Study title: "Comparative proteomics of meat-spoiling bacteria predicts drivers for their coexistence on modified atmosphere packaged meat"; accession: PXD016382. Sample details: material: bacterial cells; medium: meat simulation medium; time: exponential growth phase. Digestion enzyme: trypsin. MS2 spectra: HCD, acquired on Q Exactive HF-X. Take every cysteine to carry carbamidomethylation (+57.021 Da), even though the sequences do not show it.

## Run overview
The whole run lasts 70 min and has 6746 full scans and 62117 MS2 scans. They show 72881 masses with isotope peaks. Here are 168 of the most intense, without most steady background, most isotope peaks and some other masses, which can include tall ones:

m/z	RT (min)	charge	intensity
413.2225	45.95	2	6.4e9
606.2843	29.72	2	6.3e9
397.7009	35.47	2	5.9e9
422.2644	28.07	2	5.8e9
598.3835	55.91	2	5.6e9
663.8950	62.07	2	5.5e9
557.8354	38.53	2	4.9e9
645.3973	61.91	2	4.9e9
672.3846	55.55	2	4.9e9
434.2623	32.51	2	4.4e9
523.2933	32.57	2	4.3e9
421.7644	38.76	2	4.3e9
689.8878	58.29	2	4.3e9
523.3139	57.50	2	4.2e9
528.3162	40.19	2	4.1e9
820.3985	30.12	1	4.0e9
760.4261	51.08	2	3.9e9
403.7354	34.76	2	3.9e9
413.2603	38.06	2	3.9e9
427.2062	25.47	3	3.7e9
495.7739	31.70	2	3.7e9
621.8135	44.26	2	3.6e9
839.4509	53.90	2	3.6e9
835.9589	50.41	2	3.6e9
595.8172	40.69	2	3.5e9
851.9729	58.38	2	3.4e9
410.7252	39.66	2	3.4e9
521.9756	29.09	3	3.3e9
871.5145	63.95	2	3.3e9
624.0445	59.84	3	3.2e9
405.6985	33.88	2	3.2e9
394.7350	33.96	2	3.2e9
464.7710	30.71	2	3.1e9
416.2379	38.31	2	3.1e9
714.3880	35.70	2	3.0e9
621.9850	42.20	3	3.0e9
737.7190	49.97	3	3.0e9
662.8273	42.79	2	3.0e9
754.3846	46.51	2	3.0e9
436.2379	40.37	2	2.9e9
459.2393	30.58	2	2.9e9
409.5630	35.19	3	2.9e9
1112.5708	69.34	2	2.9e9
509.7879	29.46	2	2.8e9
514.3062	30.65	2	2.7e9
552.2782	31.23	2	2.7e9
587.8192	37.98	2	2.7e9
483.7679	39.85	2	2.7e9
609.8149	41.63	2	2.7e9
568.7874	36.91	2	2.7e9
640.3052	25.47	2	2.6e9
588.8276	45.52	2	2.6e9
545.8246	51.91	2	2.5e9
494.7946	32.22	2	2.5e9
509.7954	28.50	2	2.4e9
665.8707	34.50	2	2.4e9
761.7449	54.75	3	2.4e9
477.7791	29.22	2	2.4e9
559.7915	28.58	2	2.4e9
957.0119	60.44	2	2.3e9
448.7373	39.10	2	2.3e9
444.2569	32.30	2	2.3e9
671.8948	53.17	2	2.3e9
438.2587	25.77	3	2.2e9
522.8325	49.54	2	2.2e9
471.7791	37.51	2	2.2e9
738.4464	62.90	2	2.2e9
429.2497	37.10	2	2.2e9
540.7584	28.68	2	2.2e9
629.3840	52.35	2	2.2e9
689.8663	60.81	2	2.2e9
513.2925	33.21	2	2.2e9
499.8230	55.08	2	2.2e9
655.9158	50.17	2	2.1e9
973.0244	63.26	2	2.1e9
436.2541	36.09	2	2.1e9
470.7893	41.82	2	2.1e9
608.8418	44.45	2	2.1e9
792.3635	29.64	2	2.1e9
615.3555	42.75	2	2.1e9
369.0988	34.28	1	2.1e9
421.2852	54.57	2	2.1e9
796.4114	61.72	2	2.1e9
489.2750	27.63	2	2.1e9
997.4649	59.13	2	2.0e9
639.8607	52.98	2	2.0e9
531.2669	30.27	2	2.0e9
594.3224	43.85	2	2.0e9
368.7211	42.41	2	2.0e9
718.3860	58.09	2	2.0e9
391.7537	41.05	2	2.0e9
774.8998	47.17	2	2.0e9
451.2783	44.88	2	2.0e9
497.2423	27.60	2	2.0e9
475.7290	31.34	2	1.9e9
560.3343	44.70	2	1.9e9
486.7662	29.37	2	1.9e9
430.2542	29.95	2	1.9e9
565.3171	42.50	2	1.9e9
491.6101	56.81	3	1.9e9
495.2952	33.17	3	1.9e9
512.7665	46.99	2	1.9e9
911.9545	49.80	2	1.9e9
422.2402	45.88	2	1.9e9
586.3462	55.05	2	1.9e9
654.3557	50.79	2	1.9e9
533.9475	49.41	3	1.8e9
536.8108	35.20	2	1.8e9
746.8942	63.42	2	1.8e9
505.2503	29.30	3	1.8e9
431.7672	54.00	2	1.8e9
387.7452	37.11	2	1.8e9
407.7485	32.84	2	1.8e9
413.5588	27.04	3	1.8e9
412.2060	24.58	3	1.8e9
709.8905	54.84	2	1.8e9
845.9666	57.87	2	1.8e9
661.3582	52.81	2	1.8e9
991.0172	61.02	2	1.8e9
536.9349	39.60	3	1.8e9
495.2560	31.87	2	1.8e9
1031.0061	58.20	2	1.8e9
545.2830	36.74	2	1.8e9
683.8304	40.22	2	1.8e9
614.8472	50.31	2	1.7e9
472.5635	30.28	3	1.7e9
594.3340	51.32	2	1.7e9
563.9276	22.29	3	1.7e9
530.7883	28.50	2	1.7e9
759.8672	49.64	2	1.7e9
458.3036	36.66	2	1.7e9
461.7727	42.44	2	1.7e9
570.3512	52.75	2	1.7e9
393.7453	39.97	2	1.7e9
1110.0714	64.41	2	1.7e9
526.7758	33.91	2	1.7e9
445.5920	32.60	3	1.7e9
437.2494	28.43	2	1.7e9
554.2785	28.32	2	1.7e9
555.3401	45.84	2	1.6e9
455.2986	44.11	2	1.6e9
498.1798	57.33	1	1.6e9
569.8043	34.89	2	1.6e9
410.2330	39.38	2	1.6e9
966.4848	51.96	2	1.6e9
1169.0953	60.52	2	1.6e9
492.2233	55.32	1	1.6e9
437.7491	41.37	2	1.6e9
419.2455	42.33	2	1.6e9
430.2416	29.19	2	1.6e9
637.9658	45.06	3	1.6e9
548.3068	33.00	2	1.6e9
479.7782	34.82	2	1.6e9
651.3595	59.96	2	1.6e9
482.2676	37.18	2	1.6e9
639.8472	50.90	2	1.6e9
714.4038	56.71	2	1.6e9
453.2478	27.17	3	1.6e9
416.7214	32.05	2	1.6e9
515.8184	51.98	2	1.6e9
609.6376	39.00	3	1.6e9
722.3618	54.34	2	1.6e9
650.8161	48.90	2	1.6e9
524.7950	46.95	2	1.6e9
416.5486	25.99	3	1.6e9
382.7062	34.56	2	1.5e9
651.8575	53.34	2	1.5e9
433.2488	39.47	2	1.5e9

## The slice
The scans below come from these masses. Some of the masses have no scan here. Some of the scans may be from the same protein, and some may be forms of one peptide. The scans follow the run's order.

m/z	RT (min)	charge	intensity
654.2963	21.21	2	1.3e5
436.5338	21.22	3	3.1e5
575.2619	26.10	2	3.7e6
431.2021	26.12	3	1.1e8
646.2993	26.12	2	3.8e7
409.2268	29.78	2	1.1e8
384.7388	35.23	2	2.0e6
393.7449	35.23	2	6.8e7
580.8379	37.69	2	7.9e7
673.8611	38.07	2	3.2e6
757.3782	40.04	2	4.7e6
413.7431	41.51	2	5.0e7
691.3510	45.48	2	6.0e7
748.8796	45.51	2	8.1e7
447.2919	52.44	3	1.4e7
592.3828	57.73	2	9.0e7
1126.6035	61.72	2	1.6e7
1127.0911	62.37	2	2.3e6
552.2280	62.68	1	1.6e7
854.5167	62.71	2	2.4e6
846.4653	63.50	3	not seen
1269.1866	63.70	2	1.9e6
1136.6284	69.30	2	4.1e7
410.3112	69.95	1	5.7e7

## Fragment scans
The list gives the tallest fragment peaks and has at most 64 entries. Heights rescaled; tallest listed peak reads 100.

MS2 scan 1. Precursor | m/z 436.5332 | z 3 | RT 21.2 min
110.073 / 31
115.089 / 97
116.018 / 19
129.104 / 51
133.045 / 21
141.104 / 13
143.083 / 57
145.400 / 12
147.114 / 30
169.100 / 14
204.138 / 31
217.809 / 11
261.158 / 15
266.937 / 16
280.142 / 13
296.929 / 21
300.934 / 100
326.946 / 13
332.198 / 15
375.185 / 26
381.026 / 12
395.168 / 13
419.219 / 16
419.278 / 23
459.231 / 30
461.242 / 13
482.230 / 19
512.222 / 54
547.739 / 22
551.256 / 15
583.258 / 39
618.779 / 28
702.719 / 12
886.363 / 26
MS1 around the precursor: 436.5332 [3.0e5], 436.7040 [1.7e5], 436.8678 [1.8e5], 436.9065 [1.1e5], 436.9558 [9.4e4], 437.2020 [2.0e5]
Interpreted peaks:
ion	m/z
a2	115.089
b2	143.083
y8^2	512.222
y1-18	129.104
y10^2	583.258
imm H	110.073
y1	147.114
y11^2	618.779
y7	886.363
y9^2	547.739
y10-64^2	551.256
y2	261.158
y3	332.198
y4	461.242
int(AAH)	280.142
Peptide call: AAAAHDYM(+15.99)EANK
How sure: secure
Source protein: NAD(P)H-quinone oxidoreductase (MX635_01605, A0AAW8R7P2)

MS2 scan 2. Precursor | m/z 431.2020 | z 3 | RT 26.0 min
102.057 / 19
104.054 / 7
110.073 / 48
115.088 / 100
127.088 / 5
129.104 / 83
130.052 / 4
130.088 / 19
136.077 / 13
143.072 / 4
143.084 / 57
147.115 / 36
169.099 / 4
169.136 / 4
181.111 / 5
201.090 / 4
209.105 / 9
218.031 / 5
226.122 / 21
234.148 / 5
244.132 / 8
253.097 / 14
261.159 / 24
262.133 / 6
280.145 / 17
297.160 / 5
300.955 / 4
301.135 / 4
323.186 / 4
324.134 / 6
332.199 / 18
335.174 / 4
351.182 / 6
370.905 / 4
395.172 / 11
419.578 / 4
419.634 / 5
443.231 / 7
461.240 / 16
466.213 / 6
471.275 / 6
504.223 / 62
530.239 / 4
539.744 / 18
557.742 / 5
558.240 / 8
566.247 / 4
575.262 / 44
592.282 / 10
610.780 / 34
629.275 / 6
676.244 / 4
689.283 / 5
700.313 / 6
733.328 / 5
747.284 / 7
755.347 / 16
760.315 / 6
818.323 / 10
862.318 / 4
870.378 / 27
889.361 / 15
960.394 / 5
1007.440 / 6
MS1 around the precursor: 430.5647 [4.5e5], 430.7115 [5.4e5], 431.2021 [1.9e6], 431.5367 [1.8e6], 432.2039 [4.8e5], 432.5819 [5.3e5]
Compared with scan 1, this peptide measures about 15.99 Da lighter. Shared peaks include that scan's b2, y1, y2, y3 and y4. Shifted by that mass, divided by the ion's charge: that scan's y7 to 870.378, y8^2 to 504.223, y9^2 to 539.744, y10^2 to 575.262, y11^2 to 610.780.
Interpreted peaks:
ion	m/z
a2	115.088
y1-18	129.104
y8^2	504.223
b2	143.084
imm H	110.073
y10^2	575.262
y1	147.115
y11^2	610.780
y7	870.378
y2	261.159
y1-17	130.088
imm E	102.057
y3	332.199
y9^2	539.744
int(AAH)	280.145
y6	755.347
y4	461.240
int(HD)	253.097
imm Y	136.077
int(AAHD)	395.172
y5	592.282
int(AH)	209.105
y2-17	244.132
y4-18	443.231
imm M	104.054
int(AHD)	324.134
b7	700.313
y8	1007.440
int(AAAH)	351.182
int(AH-28)	181.111
b9	960.394
int(EA)	201.090
Peptide call: AAAAHDYMEANK
How sure: secure
Source protein: NAD(P)H-quinone oxidoreductase (MX635_01605, A0AAW8R7P2)

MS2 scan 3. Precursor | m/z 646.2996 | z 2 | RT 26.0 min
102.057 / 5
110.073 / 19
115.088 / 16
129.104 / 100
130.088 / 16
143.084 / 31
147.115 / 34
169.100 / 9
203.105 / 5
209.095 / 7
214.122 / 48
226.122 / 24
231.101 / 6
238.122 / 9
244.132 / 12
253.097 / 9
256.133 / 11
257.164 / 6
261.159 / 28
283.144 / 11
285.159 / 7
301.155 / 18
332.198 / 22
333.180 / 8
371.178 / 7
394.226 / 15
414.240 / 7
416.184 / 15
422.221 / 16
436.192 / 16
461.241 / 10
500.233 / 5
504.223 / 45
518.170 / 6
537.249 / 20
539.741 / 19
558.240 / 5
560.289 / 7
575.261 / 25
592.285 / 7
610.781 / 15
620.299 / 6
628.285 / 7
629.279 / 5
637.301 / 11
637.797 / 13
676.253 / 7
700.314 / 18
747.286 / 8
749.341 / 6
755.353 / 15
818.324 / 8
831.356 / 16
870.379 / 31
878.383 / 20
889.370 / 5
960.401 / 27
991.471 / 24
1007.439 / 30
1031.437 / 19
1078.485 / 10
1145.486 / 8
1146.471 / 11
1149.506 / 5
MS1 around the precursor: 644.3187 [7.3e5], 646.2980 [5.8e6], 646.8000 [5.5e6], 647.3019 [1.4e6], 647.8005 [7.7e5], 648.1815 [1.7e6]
Same neutral mass as scan 2, at another charge and at about the same time. Shared peaks include scan 2's y5, y6, y7, y8, y8^2, y9^2, y10^2 and y11^2.
Interpreted peaks:
ion	m/z
y1-18	129.104
b3	214.122
y8^2	504.223
y1	147.115
b2	143.084
y7	870.379
y8	1007.439
y2	261.159
b9	960.401
y10^2	575.261
y3	332.198
b6	537.249
imm H	110.073
b10	1031.437
y9^2	539.741
b7	700.314
b5	422.221
b8	831.356
y1-17	130.088
a2	115.088
a5	394.226
b8^2	416.184
y6	755.353
y11^2	610.781
y2-17	244.132
y4	461.241
y9	1078.485
int(HD)	253.097
b11	1145.486
y5	592.285
b4	285.159
a4	257.164
imm E	102.057
y10	1149.506
Peptide call: AAAAHDYMEANK
How sure: secure
Source protein: NAD(P)H-quinone oxidoreductase (MX635_01605, A0AAW8R7P2)

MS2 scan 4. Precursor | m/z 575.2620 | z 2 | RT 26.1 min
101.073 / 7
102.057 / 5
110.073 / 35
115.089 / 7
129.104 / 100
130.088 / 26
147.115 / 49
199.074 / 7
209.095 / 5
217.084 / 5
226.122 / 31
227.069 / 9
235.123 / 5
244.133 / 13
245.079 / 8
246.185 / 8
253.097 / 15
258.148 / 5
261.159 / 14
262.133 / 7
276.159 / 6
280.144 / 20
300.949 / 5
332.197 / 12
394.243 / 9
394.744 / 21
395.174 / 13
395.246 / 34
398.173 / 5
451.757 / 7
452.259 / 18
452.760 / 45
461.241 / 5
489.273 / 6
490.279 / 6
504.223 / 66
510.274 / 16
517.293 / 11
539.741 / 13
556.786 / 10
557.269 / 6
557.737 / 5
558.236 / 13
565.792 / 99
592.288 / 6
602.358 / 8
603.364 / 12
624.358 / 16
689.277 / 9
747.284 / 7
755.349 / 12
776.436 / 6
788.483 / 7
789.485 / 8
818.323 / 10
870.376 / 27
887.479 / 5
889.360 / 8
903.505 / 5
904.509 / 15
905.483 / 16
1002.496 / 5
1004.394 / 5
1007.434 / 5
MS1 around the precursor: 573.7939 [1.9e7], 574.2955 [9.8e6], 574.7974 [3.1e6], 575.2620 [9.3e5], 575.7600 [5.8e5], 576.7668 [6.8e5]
Relative to scan 2, this peptide measures about 142.07 Da lighter. The two peak together, so the shorter may have broken off the longer in the ion source. The peaks in common include scan 2's y3, y4, y5, y6, y7, y8, y8^2 and y9^2. Shifted by that mass: scan 2's b7 to 558.236 (b5 here), b9 to 818.323 (b7 here).
Interpreted peaks:
ion	m/z
y1-18	129.104
y8^2	504.223
y1	147.115
imm H	110.073
y7	870.376
y1-17	130.088
b3	280.144
y2	261.159
y2-17	244.133
b5	558.236
y9^2	539.741
b4	395.174
y6	755.349
y3	332.197
b7	818.323
b6	689.277
b8	889.360
b3-18	262.133
a2	115.089
y5	592.288
y4	461.241
y8	1007.434
imm E	102.057
Peptide call: AAHDYMEANK
How sure: secure
Source protein: NAD(P)H-quinone oxidoreductase (MX635_01605, A0AAW8R7P2)

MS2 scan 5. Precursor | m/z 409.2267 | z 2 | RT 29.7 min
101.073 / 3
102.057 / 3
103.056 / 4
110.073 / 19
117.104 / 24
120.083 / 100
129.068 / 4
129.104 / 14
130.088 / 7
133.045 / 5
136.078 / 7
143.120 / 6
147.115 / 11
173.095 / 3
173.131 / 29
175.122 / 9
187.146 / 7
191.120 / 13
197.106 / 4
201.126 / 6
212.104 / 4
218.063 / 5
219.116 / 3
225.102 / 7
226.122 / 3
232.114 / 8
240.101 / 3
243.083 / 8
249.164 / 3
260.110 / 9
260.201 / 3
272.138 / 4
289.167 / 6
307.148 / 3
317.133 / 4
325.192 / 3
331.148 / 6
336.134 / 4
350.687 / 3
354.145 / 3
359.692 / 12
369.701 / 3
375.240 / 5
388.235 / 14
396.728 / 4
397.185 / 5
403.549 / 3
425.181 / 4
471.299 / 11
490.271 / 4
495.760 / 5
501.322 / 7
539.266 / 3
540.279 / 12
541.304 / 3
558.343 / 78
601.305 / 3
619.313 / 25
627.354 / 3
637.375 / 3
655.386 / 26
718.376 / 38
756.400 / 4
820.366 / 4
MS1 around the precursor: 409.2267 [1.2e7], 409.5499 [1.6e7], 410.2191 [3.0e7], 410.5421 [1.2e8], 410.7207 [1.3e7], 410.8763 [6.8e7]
Interpreted peaks:
ion	m/z
y5	558.343
y6	718.376
y3	388.235
y6^2	359.692
b2	260.110
y1	175.122
a2	232.114
y4	501.322
y2	289.167
int(CGL)	331.148
imm C(cam)	133.045
y2-17	272.138
b3	317.133
Peptide call: VCGLVNR
How sure: secure
Source protein: NAD(P)H-quinone oxidoreductase (MX635_01605, A0AAW8R7P2)

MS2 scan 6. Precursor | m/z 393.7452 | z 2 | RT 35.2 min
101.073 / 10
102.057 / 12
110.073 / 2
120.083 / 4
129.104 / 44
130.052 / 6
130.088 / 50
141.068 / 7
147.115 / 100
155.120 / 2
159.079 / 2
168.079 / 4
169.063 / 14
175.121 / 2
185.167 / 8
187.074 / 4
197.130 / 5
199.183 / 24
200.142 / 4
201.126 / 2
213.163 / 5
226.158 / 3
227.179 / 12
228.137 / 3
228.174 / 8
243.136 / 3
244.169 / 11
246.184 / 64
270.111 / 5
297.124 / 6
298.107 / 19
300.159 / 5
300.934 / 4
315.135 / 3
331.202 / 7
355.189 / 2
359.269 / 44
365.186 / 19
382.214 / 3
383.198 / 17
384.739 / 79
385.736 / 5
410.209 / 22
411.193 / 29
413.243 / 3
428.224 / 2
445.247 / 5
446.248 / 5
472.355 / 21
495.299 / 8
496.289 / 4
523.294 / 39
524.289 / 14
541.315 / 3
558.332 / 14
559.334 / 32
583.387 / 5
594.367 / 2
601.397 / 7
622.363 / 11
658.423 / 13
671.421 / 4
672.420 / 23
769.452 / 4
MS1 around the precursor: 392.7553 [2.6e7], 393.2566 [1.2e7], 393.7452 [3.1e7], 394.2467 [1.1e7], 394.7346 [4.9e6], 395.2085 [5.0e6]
Interpreted peaks:
ion	m/z
y1	147.115
precursor-18^2	384.739
y2	246.184
y1-17	130.088
y3	359.269
y1-18	129.104
b5-18	523.294
b4-17	411.193
int(LL-28)	199.183
b4-18	410.209
y4	472.355
b3-17	298.107
b2-17	169.063
y6	658.423
int(LL)	227.179
imm E	102.057
b6-18	622.363
a1	101.073
y2-18	228.174
int(LV-28)	185.167
y5	601.397
b3-18	297.124
int(GEL)	300.159
y5-18	583.387
int(LV)	213.163
int(GE)	187.074
b2-18	168.079
int(GELL)	413.243
int(EL)	243.136
b3	315.135
int(GE-28)	159.079
b4	428.224
Peptide call: QGELLVK
How sure: secure
Source protein: NAD(P)H-quinone oxidoreductase (MX635_01605, A0AAW8R7P2)

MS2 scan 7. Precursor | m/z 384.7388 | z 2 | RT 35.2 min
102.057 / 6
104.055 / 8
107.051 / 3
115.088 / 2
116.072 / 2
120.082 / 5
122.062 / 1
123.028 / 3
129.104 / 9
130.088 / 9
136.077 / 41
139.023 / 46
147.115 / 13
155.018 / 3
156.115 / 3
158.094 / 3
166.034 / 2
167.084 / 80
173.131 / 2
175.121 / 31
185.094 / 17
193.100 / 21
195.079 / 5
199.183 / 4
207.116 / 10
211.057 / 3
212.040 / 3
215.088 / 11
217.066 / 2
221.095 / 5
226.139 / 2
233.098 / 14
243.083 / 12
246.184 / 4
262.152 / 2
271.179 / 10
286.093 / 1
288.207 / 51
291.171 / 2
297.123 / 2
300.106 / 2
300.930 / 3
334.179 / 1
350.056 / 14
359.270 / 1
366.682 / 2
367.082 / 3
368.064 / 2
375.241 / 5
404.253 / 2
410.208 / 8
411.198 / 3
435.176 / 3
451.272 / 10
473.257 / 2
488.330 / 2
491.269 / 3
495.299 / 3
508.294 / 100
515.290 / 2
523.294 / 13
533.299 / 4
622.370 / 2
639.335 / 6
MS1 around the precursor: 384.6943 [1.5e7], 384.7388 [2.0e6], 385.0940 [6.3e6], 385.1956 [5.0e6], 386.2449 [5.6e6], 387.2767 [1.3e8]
Interpreted peaks:
ion	m/z
y1	147.115
b5	523.294
y1-18	129.104
y1-17	130.088
b4	410.208
y2	246.184
a2	158.094
a5	495.299
b6	622.370
b3	297.123
y3	359.270
Peptide call: QGE(-18.01)LLVK
How sure: outside chance
Source protein: NAD(P)H-quinone oxidoreductase (MX635_01605, A0AAW8R7P2), if the peptide is right

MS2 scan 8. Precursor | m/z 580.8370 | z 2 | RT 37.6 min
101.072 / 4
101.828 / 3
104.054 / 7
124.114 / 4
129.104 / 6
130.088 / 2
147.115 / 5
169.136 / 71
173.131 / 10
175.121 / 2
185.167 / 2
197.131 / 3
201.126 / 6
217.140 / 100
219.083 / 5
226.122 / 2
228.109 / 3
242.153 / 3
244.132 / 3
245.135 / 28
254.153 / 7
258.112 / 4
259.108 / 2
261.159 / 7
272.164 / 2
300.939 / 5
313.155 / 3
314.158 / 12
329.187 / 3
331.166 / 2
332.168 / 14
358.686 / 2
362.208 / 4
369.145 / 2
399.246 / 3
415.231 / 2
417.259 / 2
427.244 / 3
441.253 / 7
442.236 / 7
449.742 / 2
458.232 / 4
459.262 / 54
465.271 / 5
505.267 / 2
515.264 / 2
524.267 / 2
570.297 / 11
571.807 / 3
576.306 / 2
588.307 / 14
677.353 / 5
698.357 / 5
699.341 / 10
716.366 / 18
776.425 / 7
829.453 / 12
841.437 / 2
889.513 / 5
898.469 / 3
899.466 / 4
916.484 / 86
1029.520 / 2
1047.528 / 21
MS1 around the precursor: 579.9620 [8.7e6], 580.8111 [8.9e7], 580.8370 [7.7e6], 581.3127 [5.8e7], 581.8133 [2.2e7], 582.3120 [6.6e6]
Interpreted peaks:
ion	m/z
y8	776.425
b3-18	254.153
y1-18	129.104
y7	677.353
y1	147.115
y9	889.513
y2-18	244.132
y6	576.306
b3	272.164
y1-17	130.088
y5	505.267
Peptide call: ATVIVTAGSVDK
How sure: probable
Source protein: NAD(P)H-quinone oxidoreductase (MX635_01605, A0AAW8R7P2)
Probable co-eluting peptide: IMSLQEPTNK (2+, m/z 580.81): b2 245.135, y2 261.159, b3 332.168, y3 362.208, y4 459.262, y5 588.307, y6 716.366, y7 829.453, y8 916.484, y9 1047.528

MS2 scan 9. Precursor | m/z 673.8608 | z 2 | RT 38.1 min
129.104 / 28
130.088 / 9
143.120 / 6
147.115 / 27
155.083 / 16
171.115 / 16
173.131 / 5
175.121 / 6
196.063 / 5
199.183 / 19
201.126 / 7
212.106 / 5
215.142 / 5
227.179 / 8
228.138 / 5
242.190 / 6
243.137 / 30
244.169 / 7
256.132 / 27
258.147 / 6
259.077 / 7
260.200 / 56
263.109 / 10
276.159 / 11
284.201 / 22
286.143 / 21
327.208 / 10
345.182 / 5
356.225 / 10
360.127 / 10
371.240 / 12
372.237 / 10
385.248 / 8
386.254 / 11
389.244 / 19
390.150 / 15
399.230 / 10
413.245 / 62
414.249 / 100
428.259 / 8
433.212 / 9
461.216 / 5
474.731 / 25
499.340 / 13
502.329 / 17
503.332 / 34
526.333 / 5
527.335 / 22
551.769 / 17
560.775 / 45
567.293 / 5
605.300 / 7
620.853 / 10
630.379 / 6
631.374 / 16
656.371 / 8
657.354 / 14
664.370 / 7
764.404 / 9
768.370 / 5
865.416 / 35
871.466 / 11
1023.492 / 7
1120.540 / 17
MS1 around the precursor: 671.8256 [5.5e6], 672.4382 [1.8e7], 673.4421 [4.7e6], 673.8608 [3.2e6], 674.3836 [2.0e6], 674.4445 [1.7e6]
Interpreted peaks:
ion	m/z
y10^2	560.775
y7	865.416
y1-18	129.104
y1	147.115
int(PGT)	256.132
y8-18^2	474.731
a2	199.183
y10	1120.540
y10-18^2	551.769
y2	276.159
y7^2	433.212
y1-17	130.088
b2	227.179
y9	1023.492
y5	605.300
y2-18	258.147
y6	768.370
Peptide call: LLPGTPYSNQEK
How sure: probable
Source protein: ABC transporter permease (CKN69_08175, A0A2R7ZZY5)

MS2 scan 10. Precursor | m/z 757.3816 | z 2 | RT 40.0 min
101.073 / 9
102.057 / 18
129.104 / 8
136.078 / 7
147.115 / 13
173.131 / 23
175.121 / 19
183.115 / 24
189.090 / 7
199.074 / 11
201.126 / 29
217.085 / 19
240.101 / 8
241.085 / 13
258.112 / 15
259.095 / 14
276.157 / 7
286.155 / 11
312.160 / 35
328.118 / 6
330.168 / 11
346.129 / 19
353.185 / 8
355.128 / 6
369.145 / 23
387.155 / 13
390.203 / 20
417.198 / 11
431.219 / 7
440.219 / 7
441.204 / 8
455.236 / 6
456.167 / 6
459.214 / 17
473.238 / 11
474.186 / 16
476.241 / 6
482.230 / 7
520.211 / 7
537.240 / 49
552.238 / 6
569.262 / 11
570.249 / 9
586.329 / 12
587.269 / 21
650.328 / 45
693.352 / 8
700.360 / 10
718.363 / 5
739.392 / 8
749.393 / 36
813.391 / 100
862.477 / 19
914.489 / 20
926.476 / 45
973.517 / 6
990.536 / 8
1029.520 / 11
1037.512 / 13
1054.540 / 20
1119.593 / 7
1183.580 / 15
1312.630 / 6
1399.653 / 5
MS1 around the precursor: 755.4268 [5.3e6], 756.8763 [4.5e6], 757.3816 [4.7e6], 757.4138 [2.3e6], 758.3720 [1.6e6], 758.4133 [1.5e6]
Interpreted peaks:
ion	m/z
y6	813.391
y4	537.240
y7	926.476
y5	650.328
y6-64	749.393
b3-18	312.160
b2	201.126
b2-18	183.115
a2	173.131
int(EEQ-18)	369.145
b5	587.269
y3	390.203
y8	1054.540
int(SEE)	346.129
int(SE)	217.085
y7-64	862.477
imm E	102.057
b4	459.214
int(SEEQ)	474.186
int(EQ)	258.112
y9	1183.580
int(EE)	259.095
int(EE-18)	241.085
int(EEQ)	387.155
y1	147.115
y8-17	1037.512
y5-64	586.329
int(SE-18)	199.074
b5-18	569.262
y4-64	473.238
b3	330.168
b6	700.360
b5-17	570.249
imm Q	101.073
int(EQ-18)	240.101
b4-18	441.204
y8-64	990.536
y1-18	129.104
imm Y	136.078
y2	276.157
a4	431.219
int(SE-28)	189.090
y4-17	520.211
y10	1312.630
int(SEE-18)	328.118
y11	1399.653
Peptide call: LSEEQIYIM(+15.99)NEK with an M+1 precursor
How sure: secure
Source protein: ABC transporter permease (CKN69_08175, A0A2R7ZZY5)

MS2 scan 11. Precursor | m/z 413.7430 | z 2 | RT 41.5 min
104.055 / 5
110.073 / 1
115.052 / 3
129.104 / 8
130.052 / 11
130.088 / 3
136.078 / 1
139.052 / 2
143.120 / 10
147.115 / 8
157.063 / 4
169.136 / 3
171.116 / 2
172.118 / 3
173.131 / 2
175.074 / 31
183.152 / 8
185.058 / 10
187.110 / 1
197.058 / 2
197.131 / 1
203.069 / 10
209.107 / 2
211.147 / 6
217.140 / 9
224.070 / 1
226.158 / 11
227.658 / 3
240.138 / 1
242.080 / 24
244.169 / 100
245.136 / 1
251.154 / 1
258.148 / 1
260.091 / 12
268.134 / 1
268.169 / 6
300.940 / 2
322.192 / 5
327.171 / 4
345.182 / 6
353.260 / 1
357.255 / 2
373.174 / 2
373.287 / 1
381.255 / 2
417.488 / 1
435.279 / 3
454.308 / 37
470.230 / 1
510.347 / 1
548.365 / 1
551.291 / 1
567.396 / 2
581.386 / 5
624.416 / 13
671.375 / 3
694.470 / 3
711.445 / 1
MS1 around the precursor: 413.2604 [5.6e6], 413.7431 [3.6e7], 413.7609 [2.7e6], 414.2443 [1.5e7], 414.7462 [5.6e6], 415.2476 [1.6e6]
Interpreted peaks:
ion	m/z
y2	244.169
y4	454.308
a2	175.074
b3-18	242.080
y6	624.416
b3	260.091
y2-18	226.158
b2	203.069
b2-18	185.058
int(GI-28)	143.120
y1	147.115
int(IP-28)	183.152
y1-18	129.104
a4	345.182
int(IP)	211.147
int(GIP)	268.169
y1-17	130.088
y4^2	227.658
y5	567.396
y3	357.255
b4	373.174
int(GI)	171.116
int(GIPI)	381.255
int(SGI-18)	240.138
y7	711.445
int(SGI)	258.148
b5	470.230
Peptide call: DSGIPIPK
How sure: secure
Source protein: NAD(P)H-quinone oxidoreductase (MX635_01605, A0AAW8R7P2)
Probable co-eluting peptide: MLAHLLK (2+, m/z 413.26): b2 245.136, y3 373.287, y4 510.347, y5 581.386, y6 694.470

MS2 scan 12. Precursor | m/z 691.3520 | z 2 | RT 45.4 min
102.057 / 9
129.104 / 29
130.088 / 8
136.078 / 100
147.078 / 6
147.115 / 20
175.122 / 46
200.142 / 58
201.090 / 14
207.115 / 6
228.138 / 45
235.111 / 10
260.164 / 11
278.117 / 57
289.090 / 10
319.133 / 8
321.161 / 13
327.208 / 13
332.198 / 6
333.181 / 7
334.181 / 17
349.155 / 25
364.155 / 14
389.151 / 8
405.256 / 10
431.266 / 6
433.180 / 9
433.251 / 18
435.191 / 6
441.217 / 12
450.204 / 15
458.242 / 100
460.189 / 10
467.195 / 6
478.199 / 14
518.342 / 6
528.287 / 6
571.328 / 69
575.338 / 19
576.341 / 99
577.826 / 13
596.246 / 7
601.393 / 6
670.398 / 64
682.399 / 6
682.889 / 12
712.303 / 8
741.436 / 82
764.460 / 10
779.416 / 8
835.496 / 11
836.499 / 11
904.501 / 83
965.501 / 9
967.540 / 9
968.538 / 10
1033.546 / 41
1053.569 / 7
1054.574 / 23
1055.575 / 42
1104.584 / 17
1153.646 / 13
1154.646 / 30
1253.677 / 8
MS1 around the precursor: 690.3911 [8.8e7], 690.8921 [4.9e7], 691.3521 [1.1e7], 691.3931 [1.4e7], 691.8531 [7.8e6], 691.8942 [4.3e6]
Interpreted peaks:
ion	m/z
imm Y	136.078
y4	458.242
y8	904.501
y7	741.436
y5	571.328
y6	670.398
b3	278.117
y1	175.122
y9	1033.546
b4	349.155
y10	1104.584
int(YAV)	334.181
a5	450.204
int(AE)	201.090
int(YAE)	364.155
b5	478.199
a4	321.161
y4-17	441.217
b5-18	460.189
int(YA)	235.111
imm E	102.057
b7	712.303
int(AEYA)	435.191
int(YA-28)	207.115
Peptide call: GGYAEYAVLPADR
How sure: secure
Source protein: NAD(P)H-quinone oxidoreductase (MX635_01605, A0AAW8R7P2)

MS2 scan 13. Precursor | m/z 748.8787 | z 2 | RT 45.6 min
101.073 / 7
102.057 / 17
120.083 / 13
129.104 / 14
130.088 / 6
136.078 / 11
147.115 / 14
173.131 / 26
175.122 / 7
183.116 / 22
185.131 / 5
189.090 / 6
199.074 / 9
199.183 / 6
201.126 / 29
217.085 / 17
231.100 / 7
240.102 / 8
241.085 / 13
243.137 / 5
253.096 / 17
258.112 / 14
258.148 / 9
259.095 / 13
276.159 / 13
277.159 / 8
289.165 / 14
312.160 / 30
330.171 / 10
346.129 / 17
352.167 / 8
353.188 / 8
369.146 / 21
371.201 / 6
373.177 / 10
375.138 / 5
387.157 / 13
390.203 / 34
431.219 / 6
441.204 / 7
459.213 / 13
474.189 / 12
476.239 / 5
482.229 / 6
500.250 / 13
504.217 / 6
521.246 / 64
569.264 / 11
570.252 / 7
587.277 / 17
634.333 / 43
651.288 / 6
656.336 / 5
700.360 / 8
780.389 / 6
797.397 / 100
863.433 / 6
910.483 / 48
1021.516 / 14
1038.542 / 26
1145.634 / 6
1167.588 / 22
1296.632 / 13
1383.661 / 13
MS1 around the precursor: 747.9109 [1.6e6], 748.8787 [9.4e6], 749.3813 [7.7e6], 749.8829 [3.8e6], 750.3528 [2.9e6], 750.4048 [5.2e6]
Interpreted peaks:
ion	m/z
y6	797.397
y4	521.246
y7	910.483
y5	634.333
y3	390.203
b3-18	312.160
b2	201.126
y8	1038.542
a2	173.131
b2-18	183.116
y9	1167.588
int(EEQ-18)	369.146
int(SEE)	346.129
imm E	102.057
b5	587.277
int(SE)	217.085
y1-18	129.104
y1	147.115
y8-17	1021.516
int(EQ)	258.112
y10	1296.632
y11	1383.661
y2	276.159
int(EE)	259.095
b4	459.213
int(EEQ)	387.157
int(EE-18)	241.085
int(SEEQ)	474.189
b5-18	569.264
imm Y	136.078
b3	330.171
y3-17	373.177
y2-18	258.148
int(SE-18)	199.074
int(EQI-18)	353.188
b6	700.360
int(EQ-18)	240.102
int(IY)	277.159
int(EE-28)	231.100
imm Q	101.073
b5-17	570.252
b4-18	441.204
y4-17	504.217
int(SE-28)	189.090
y1-17	130.088
int(EQI)	371.201
b7	863.433
a4	431.219
int(MNE)	375.138
Peptide call: LSEEQIYIMNEK
How sure: secure
Source protein: ABC transporter permease (CKN69_08175, A0A2R7ZZY5)

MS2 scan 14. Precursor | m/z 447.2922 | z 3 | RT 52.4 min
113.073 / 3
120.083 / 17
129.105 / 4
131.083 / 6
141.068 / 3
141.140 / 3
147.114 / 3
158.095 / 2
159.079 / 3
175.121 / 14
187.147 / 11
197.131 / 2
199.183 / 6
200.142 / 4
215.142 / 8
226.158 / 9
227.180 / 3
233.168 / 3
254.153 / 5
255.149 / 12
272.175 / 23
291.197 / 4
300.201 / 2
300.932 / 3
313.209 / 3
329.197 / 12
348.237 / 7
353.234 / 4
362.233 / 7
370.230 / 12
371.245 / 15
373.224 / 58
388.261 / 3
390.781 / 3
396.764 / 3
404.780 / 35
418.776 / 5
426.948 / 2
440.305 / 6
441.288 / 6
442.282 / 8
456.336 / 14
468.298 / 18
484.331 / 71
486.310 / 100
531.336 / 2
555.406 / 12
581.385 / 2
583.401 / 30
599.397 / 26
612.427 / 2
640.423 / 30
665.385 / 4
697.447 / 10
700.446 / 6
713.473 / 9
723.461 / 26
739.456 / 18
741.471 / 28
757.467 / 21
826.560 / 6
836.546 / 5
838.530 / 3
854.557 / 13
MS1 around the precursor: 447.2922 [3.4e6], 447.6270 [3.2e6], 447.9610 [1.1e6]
Interpreted peaks:
ion	m/z
y4	486.310
b4	484.331
y3	373.224
b6	640.423
b5	583.401
b7	741.471
b7-18	723.461
y5	599.397
y2	272.175
y7	757.467
y4-18	468.298
y7-18	739.456
b3	371.245
y1	175.121
a4	456.336
b8	854.557
a5	555.406
y2-17	255.149
y7-18^2	370.230
int(IT-28)	187.147
a7	713.473
int(IT)	215.142
b7-18^2	362.233
int(LL-28)	199.183
precursor-18^3	441.288
a8	826.560
int(GT-28)	131.083
y6	700.446
b8-18^2	418.776
b8-18	836.546
y5-18^2	291.197
b3-18	353.234
int(LL)	227.180
int(GT)	159.079
int(GT-18)	141.068
y8-18	838.530
y1-17	158.095
a6	612.427
int(IT-18)	197.131
y5-18	581.385
y5^2	300.201
Peptide call: RITLVGTLLTPR
How sure: secure
Source protein: NAD(P)H-quinone oxidoreductase (MX635_01605, A0AAW8R7P2)

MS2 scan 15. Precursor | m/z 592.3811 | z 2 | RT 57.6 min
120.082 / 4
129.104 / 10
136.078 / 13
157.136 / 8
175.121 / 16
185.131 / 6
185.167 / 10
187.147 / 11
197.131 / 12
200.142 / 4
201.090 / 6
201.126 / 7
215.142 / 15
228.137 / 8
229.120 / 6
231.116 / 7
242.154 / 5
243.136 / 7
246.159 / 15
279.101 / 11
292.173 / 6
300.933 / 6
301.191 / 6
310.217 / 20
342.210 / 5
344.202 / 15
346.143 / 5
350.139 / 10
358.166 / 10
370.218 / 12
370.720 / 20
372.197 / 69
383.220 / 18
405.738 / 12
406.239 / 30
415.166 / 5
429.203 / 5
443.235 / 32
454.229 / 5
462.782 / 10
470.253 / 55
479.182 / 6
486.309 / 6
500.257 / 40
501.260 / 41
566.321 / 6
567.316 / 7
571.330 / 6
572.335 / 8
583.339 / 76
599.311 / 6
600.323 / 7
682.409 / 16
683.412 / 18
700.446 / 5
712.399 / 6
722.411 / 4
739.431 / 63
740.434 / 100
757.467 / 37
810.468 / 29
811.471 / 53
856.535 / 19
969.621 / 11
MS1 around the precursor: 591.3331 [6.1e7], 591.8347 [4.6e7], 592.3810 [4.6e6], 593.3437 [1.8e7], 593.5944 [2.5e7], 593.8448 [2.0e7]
Compared with scan 14, the neutral mass is about 156.11 Da lighter. Shared peaks include that scan's y1, y4, y6 and y7. Shifted by that mass: scan 14's b3 to 215.142 (b2 here).
Interpreted peaks:
ion	m/z
y7-17	740.434
y7	757.467
b3-18	310.217
y7-17^2	370.720
y8	856.535
y6-17	683.412
y1	175.121
b2	215.142
b2-18	197.131
a2	187.147
y9	969.621
y4	486.309
y6	700.446
y6-17^2	342.210
Peptide call: ITLVGTLLTPR
How sure: secure
Source protein: NAD(P)H-quinone oxidoreductase (MX635_01605, A0AAW8R7P2)

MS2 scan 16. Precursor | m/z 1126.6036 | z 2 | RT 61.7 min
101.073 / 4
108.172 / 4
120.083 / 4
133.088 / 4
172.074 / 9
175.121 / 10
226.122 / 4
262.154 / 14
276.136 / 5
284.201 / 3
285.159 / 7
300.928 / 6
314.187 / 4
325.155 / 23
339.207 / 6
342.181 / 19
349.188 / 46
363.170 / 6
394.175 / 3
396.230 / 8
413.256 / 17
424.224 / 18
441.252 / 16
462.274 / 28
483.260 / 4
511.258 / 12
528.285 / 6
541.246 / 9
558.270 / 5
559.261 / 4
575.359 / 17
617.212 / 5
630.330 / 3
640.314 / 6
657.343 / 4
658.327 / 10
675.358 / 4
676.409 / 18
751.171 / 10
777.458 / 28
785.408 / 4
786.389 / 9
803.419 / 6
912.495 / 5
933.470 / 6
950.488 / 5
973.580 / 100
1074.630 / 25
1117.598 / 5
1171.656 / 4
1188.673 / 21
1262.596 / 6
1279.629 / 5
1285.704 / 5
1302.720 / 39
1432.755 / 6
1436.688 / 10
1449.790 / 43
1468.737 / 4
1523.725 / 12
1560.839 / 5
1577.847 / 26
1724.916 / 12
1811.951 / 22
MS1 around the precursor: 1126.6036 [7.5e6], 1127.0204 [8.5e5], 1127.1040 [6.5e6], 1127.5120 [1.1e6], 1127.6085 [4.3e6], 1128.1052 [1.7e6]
Interpreted peaks:
ion	m/z
y9	973.580
y3	349.188
y13	1449.790
y12	1302.720
y7	777.458
y4	462.274
y14	1577.847
y10	1074.630
b4-17	325.155
y16	1811.951
y11	1188.673
b4	342.181
y6	676.409
b5-17	424.224
y5	575.359
a5	413.256
b5	441.252
y2	262.154
y15	1724.916
b6-17	511.258
b7-17	658.327
y1	175.121
b2	172.074
b8-17	786.389
b3	285.159
int(SFQ)	363.170
b6	528.285
y13-17	1432.755
b8	803.419
b12-17	1262.596
precursor-18^2	1117.598
b12	1279.629
int(FQ)	276.136
b9	950.488
imm F	120.083
a4	314.187
b7-18	657.343
y11-17	1171.656
imm Q	101.073
b7	675.358
b8-18	785.408
Peptide call: GNLGVSFQFNNTPVTTLLSSR
How sure: secure
Source protein: ABC transporter permease (CKN69_08175, A0A2R7ZZY5)

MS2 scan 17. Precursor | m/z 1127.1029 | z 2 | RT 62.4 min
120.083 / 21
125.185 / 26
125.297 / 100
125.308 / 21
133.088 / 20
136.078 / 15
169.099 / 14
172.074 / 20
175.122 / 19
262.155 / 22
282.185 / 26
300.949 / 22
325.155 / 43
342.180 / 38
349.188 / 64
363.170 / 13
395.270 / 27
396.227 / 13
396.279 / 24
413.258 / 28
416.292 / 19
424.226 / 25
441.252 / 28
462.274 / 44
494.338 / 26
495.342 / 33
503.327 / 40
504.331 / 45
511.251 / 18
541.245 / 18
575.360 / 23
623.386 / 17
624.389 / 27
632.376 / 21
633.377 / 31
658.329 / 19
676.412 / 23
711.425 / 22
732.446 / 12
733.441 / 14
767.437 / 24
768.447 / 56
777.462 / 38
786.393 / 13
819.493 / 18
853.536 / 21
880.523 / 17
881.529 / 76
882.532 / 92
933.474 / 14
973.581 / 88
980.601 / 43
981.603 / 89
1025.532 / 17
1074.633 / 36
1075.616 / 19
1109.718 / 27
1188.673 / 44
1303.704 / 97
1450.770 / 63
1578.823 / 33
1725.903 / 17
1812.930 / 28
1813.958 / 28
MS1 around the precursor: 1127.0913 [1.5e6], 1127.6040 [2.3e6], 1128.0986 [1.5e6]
Against scan 16, this peptide measures about 1.00 Da heavier. Recurring here: that scan's y3, y4, y5, y6, y7, y9, y10 and y11. Shifted by that mass: that scan's y12 to 1303.704, y13 to 1450.770, y14 to 1578.823, y15 to 1725.903, y16 to 1812.930.
Interpreted peaks:
ion	m/z
y12	1303.704
y9	973.581
y3	349.188
y13	1450.770
y4	462.274
y11	1188.673
b4-17	325.155
y7	777.462
b4	342.180
y10	1074.633
y14	1578.823
b5	441.252
a5	413.258
y16	1812.930
b5-17	424.226
y5	575.360
y6	676.412
y2	262.155
imm F	120.083
b2	172.074
y1	175.122
b7-17	658.329
y15	1725.903
b8-17	786.393
int(SFQ)	363.170
Peptide call: GNLGVSFQFN(+0.98)NTPVTTLLSSR
How sure: probable
Source protein: ABC transporter permease (CKN69_08175, A0A2R7ZZY5)

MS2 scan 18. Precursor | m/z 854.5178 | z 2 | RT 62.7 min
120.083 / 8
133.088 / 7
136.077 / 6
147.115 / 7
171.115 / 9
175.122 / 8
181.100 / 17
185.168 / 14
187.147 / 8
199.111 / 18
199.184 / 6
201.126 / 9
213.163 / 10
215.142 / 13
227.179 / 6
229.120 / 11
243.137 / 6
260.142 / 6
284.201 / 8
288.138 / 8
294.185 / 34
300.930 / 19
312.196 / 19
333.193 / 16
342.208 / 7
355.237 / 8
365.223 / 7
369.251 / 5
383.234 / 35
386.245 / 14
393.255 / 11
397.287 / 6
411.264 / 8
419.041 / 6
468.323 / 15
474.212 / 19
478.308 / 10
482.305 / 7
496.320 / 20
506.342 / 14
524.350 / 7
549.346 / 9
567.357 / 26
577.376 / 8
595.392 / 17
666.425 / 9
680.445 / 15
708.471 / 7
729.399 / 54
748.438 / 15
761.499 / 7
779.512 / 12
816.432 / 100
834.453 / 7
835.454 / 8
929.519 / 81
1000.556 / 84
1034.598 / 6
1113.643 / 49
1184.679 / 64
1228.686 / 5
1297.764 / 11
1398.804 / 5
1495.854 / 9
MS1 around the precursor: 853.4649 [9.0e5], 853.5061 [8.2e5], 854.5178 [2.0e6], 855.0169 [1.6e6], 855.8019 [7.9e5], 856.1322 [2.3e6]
Interpreted peaks:
ion	m/z
y8	816.432
y10	1000.556
y9	929.519
y12	1184.679
y7	729.399
y11	1113.643
int(PTIA)	383.234
int(LPT-18)	294.185
int(PTIALA)	567.357
int(PTIAL)	496.320
int(LPT)	312.196
int(PT)	199.111
b6	595.392
int(PT-18)	181.100
y3	333.193
y15^2	748.438
a2	185.168
b5-18	506.342
int(TI)	215.142
b8	779.512
y13	1297.764
b4-18	393.255
b2	213.163
int(IS)	201.126
int(PT-28)	171.115
b4	411.264
int(TI-28)	187.147
y1	175.122
b6-18	577.376
b5	524.350
b7	708.471
b8-18	761.499
y14	1398.804
int(IALA)	369.251
Peptide call: VLPTIALAISPLADSAR
How sure: secure
Source protein: ABC transporter permease (CKN69_08175, A0A2R7ZZY5)

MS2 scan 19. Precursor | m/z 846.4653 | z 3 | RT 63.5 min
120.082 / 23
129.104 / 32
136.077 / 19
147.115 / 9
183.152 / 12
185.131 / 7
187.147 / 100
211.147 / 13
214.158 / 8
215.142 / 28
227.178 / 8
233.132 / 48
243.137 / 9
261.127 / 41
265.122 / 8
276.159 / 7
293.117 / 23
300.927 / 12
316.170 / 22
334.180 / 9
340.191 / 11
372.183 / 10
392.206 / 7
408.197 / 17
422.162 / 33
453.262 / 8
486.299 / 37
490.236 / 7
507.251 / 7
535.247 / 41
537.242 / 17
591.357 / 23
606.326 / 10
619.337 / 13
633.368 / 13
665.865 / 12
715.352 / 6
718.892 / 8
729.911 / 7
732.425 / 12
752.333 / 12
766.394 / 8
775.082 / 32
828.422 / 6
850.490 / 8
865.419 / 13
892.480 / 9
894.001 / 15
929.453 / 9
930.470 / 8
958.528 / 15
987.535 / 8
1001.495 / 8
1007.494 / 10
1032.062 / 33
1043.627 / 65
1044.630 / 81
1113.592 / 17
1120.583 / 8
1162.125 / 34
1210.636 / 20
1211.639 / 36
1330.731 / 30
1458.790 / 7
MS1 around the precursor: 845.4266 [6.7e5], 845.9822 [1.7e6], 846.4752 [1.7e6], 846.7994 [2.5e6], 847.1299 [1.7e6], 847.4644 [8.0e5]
Interpreted peaks:
ion	m/z
a2	187.147
y4	486.299
y20^2	1162.125
y18^2	1032.062
y1-18	129.104
y20^3	775.082
y11	1330.731
b2	215.142
imm F	120.082
imm Y	136.077
y19^2	1113.592
int(PYFE)	537.242
int(PYF)	408.197
y16^2	894.001
y17^2	958.528
y5	633.368
y11^2	665.865
int(PLE)	340.191
y8	1007.494
y7	892.480
y1	147.115
y15^2	850.490
y9	1120.583
y2	276.159
y12^2	729.911
Peptide call: TLPYFESGAIKPIIDCVFPLEK
How sure: secure
Source protein: NAD(P)H-quinone oxidoreductase (MX635_01605, A0AAW8R7P2)
Probable co-eluting peptide: YEELIPEIIPAYLK (2+, m/z 845.98): b2 293.117, b3 422.162, b4 535.247, y5 591.357, y9 1043.627

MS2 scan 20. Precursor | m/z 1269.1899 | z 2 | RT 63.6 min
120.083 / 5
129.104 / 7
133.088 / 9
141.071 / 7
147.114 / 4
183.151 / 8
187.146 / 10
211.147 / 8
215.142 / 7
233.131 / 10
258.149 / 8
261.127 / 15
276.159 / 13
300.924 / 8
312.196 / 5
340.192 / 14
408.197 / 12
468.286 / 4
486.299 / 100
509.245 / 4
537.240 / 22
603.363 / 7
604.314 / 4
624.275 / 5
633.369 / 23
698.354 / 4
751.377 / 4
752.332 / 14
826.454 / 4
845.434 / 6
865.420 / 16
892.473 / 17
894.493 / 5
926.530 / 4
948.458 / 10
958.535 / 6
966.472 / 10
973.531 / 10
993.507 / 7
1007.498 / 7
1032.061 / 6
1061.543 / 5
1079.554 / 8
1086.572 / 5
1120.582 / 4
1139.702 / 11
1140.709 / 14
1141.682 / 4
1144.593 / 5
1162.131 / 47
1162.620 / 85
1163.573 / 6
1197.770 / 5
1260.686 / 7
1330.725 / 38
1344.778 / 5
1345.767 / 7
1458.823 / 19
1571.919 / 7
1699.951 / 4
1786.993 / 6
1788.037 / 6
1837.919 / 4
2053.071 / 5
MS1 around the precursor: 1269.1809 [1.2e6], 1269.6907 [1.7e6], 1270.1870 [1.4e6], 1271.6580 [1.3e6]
Same neutral mass as scan 19, in a different charge state and at about the same time. Recurring here: that scan's y5, y7, y8, y9, y11, y17^2, y18^2 and y20^2.
Interpreted peaks:
ion	m/z
y4	486.299
y20^2	1162.131
y11	1330.725
y5	633.369
int(PYFE)	537.240
y12	1458.823
y7	892.473
int(PY)	261.127
int(PLE)	340.192
y2	276.159
int(PYF)	408.197
a2	187.146
b9-18	948.458
int(PY-28)	233.131
b9	966.472
int(LP)	211.147
y2-18	258.149
b10	1079.554
int(LP-28)	183.151
b2	215.142
y13	1571.919
y1-18	129.104
y8	1007.498
precursor-17^2	1260.686
y16	1786.993
y18^2	1032.061
y17^2	958.535
b10-18	1061.543
imm F	120.083
int(PYFES)	624.275
b3	312.196
b5-18	604.314
y9	1120.582
y15	1699.951
y1	147.114
y4-18	468.286
b6	751.377
Peptide call: TLPYFESGAIKPIIDCVFPLEK
How sure: secure
Source protein: NAD(P)H-quinone oxidoreductase (MX635_01605, A0AAW8R7P2)

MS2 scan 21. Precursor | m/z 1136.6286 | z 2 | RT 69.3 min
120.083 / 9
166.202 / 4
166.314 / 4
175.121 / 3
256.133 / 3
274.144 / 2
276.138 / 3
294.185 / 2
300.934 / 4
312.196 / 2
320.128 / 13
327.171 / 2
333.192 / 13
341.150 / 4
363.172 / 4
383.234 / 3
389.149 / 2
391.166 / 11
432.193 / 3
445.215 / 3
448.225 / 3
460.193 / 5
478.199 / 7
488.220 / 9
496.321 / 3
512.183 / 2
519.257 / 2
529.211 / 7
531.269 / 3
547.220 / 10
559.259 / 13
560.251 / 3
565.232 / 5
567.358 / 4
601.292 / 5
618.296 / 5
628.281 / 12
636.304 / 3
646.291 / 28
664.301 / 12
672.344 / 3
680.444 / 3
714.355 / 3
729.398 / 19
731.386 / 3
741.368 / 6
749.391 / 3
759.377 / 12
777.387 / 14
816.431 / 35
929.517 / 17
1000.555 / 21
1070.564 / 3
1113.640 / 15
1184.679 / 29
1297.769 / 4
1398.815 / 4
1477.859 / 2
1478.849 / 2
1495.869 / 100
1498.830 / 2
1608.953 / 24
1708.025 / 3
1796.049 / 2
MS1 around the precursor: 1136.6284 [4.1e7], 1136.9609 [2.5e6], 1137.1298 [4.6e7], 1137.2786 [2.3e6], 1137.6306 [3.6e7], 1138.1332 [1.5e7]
Compared with scan 18, the neutral mass is about 564.22 Da heavier. Shared peaks include scan 18's y7, y8, y9, y10, y11, y12, y13 and y14. Shifted by that mass: scan 18's b2 to 777.387 (b8 here).
Interpreted peaks:
ion	m/z
y15	1495.869
y8	816.431
y12	1184.679
b7-18	646.291
y16	1608.953
y10	1000.555
y7	729.398
y9	929.517
y11	1113.640
b8	777.387
y3	333.192
b3	320.128
b8-18	759.377
b7	664.301
b4	391.166
b6-18	547.220
imm F	120.083
b5	478.199
b6	565.232
b5-18	460.193
y13	1297.769
a4	363.172
int(PTIALA)	567.358
y14	1398.815
b11-18	1070.564
a7	636.304
y17	1708.025
y1	175.121
int(PTIAL)	496.321
int(GFA)	276.138
a8	749.391
y4	448.225
int(PTIA)	383.234
int(SSV-18)	256.133
int(SSV)	274.144
y15-17	1478.849
y5	519.257
y15-18	1477.859
int(LPT)	312.196
int(LPT-18)	294.185
Peptide call: DGFASSVLPTIALAISPLADSAR
How sure: secure
Source protein: ABC transporter permease (CKN69_08175, A0A2R7ZZY5)

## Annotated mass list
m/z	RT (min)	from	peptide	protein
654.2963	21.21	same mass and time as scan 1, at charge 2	AAAAHDYM(+15.99)EANK	NAD(P)H-quinone oxidoreductase (A0AAW8R7P2)
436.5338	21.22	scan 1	AAAAHDYM(+15.99)EANK	NAD(P)H-quinone oxidoreductase (A0AAW8R7P2)
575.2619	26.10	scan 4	AAHDYMEANK	NAD(P)H-quinone oxidoreductase (A0AAW8R7P2)
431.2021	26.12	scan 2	AAAAHDYMEANK	NAD(P)H-quinone oxidoreductase (A0AAW8R7P2)
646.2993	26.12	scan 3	AAAAHDYMEANK	NAD(P)H-quinone oxidoreductase (A0AAW8R7P2)
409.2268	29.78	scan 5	VCGLVNR	NAD(P)H-quinone oxidoreductase (A0AAW8R7P2)
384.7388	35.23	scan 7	QGE(-18.01)LLVK (only a guess)	NAD(P)H-quinone oxidoreductase (A0AAW8R7P2), if the peptide is right
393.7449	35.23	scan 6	QGELLVK	NAD(P)H-quinone oxidoreductase (A0AAW8R7P2)
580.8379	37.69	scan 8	ATVIVTAGSVDK	NAD(P)H-quinone oxidoreductase (A0AAW8R7P2)
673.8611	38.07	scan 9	LLPGTPYSNQEK	ABC transporter permease (A0A2R7ZZY5)
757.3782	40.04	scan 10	LSEEQIYIM(+15.99)NEK with an M+1 precursor	ABC transporter permease (A0A2R7ZZY5)
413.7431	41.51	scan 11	DSGIPIPK	NAD(P)H-quinone oxidoreductase (A0AAW8R7P2)
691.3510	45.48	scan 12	GGYAEYAVLPADR	NAD(P)H-quinone oxidoreductase (A0AAW8R7P2)
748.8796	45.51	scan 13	LSEEQIYIMNEK	ABC transporter permease (A0A2R7ZZY5)
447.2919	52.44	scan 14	RITLVGTLLTPR	NAD(P)H-quinone oxidoreductase (A0AAW8R7P2)
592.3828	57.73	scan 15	ITLVGTLLTPR	NAD(P)H-quinone oxidoreductase (A0AAW8R7P2)
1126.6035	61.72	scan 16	GNLGVSFQFNNTPVTTLLSSR	ABC transporter permease (A0A2R7ZZY5)
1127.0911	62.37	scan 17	GNLGVSFQFN(+0.98)NTPVTTLLSSR	ABC transporter permease (A0A2R7ZZY5)
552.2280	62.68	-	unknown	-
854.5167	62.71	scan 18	VLPTIALAISPLADSAR	ABC transporter permease (A0A2R7ZZY5)
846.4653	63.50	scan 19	TLPYFESGAIKPIIDCVFPLEK	NAD(P)H-quinone oxidoreductase (A0AAW8R7P2)
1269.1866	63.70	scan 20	TLPYFESGAIKPIIDCVFPLEK	NAD(P)H-quinone oxidoreductase (A0AAW8R7P2)
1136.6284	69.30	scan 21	DGFASSVLPTIALAISPLADSAR	ABC transporter permease (A0A2R7ZZY5)
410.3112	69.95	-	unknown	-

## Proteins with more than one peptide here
- Scans 1, 2, 3, 4, 5, 6, 8, 11, 12, 14, 15, 19 and 20: 10 peptides of NAD(P)H-quinone oxidoreductase (MX635_01605, A0AAW8R7P2). These scans cover residues 19-33, 83-102, 164-175, 256-267 and 283-316 of its 327 residues. Scan 7 may belong here too.
- Scans 9, 10, 13, 16, 17, 18 and 21: 5 peptides of ABC transporter permease (CKN69_08175, A0A2R7ZZY5). These scans cover residues 32-55, 76-96 and 171-193 of its 314 residues.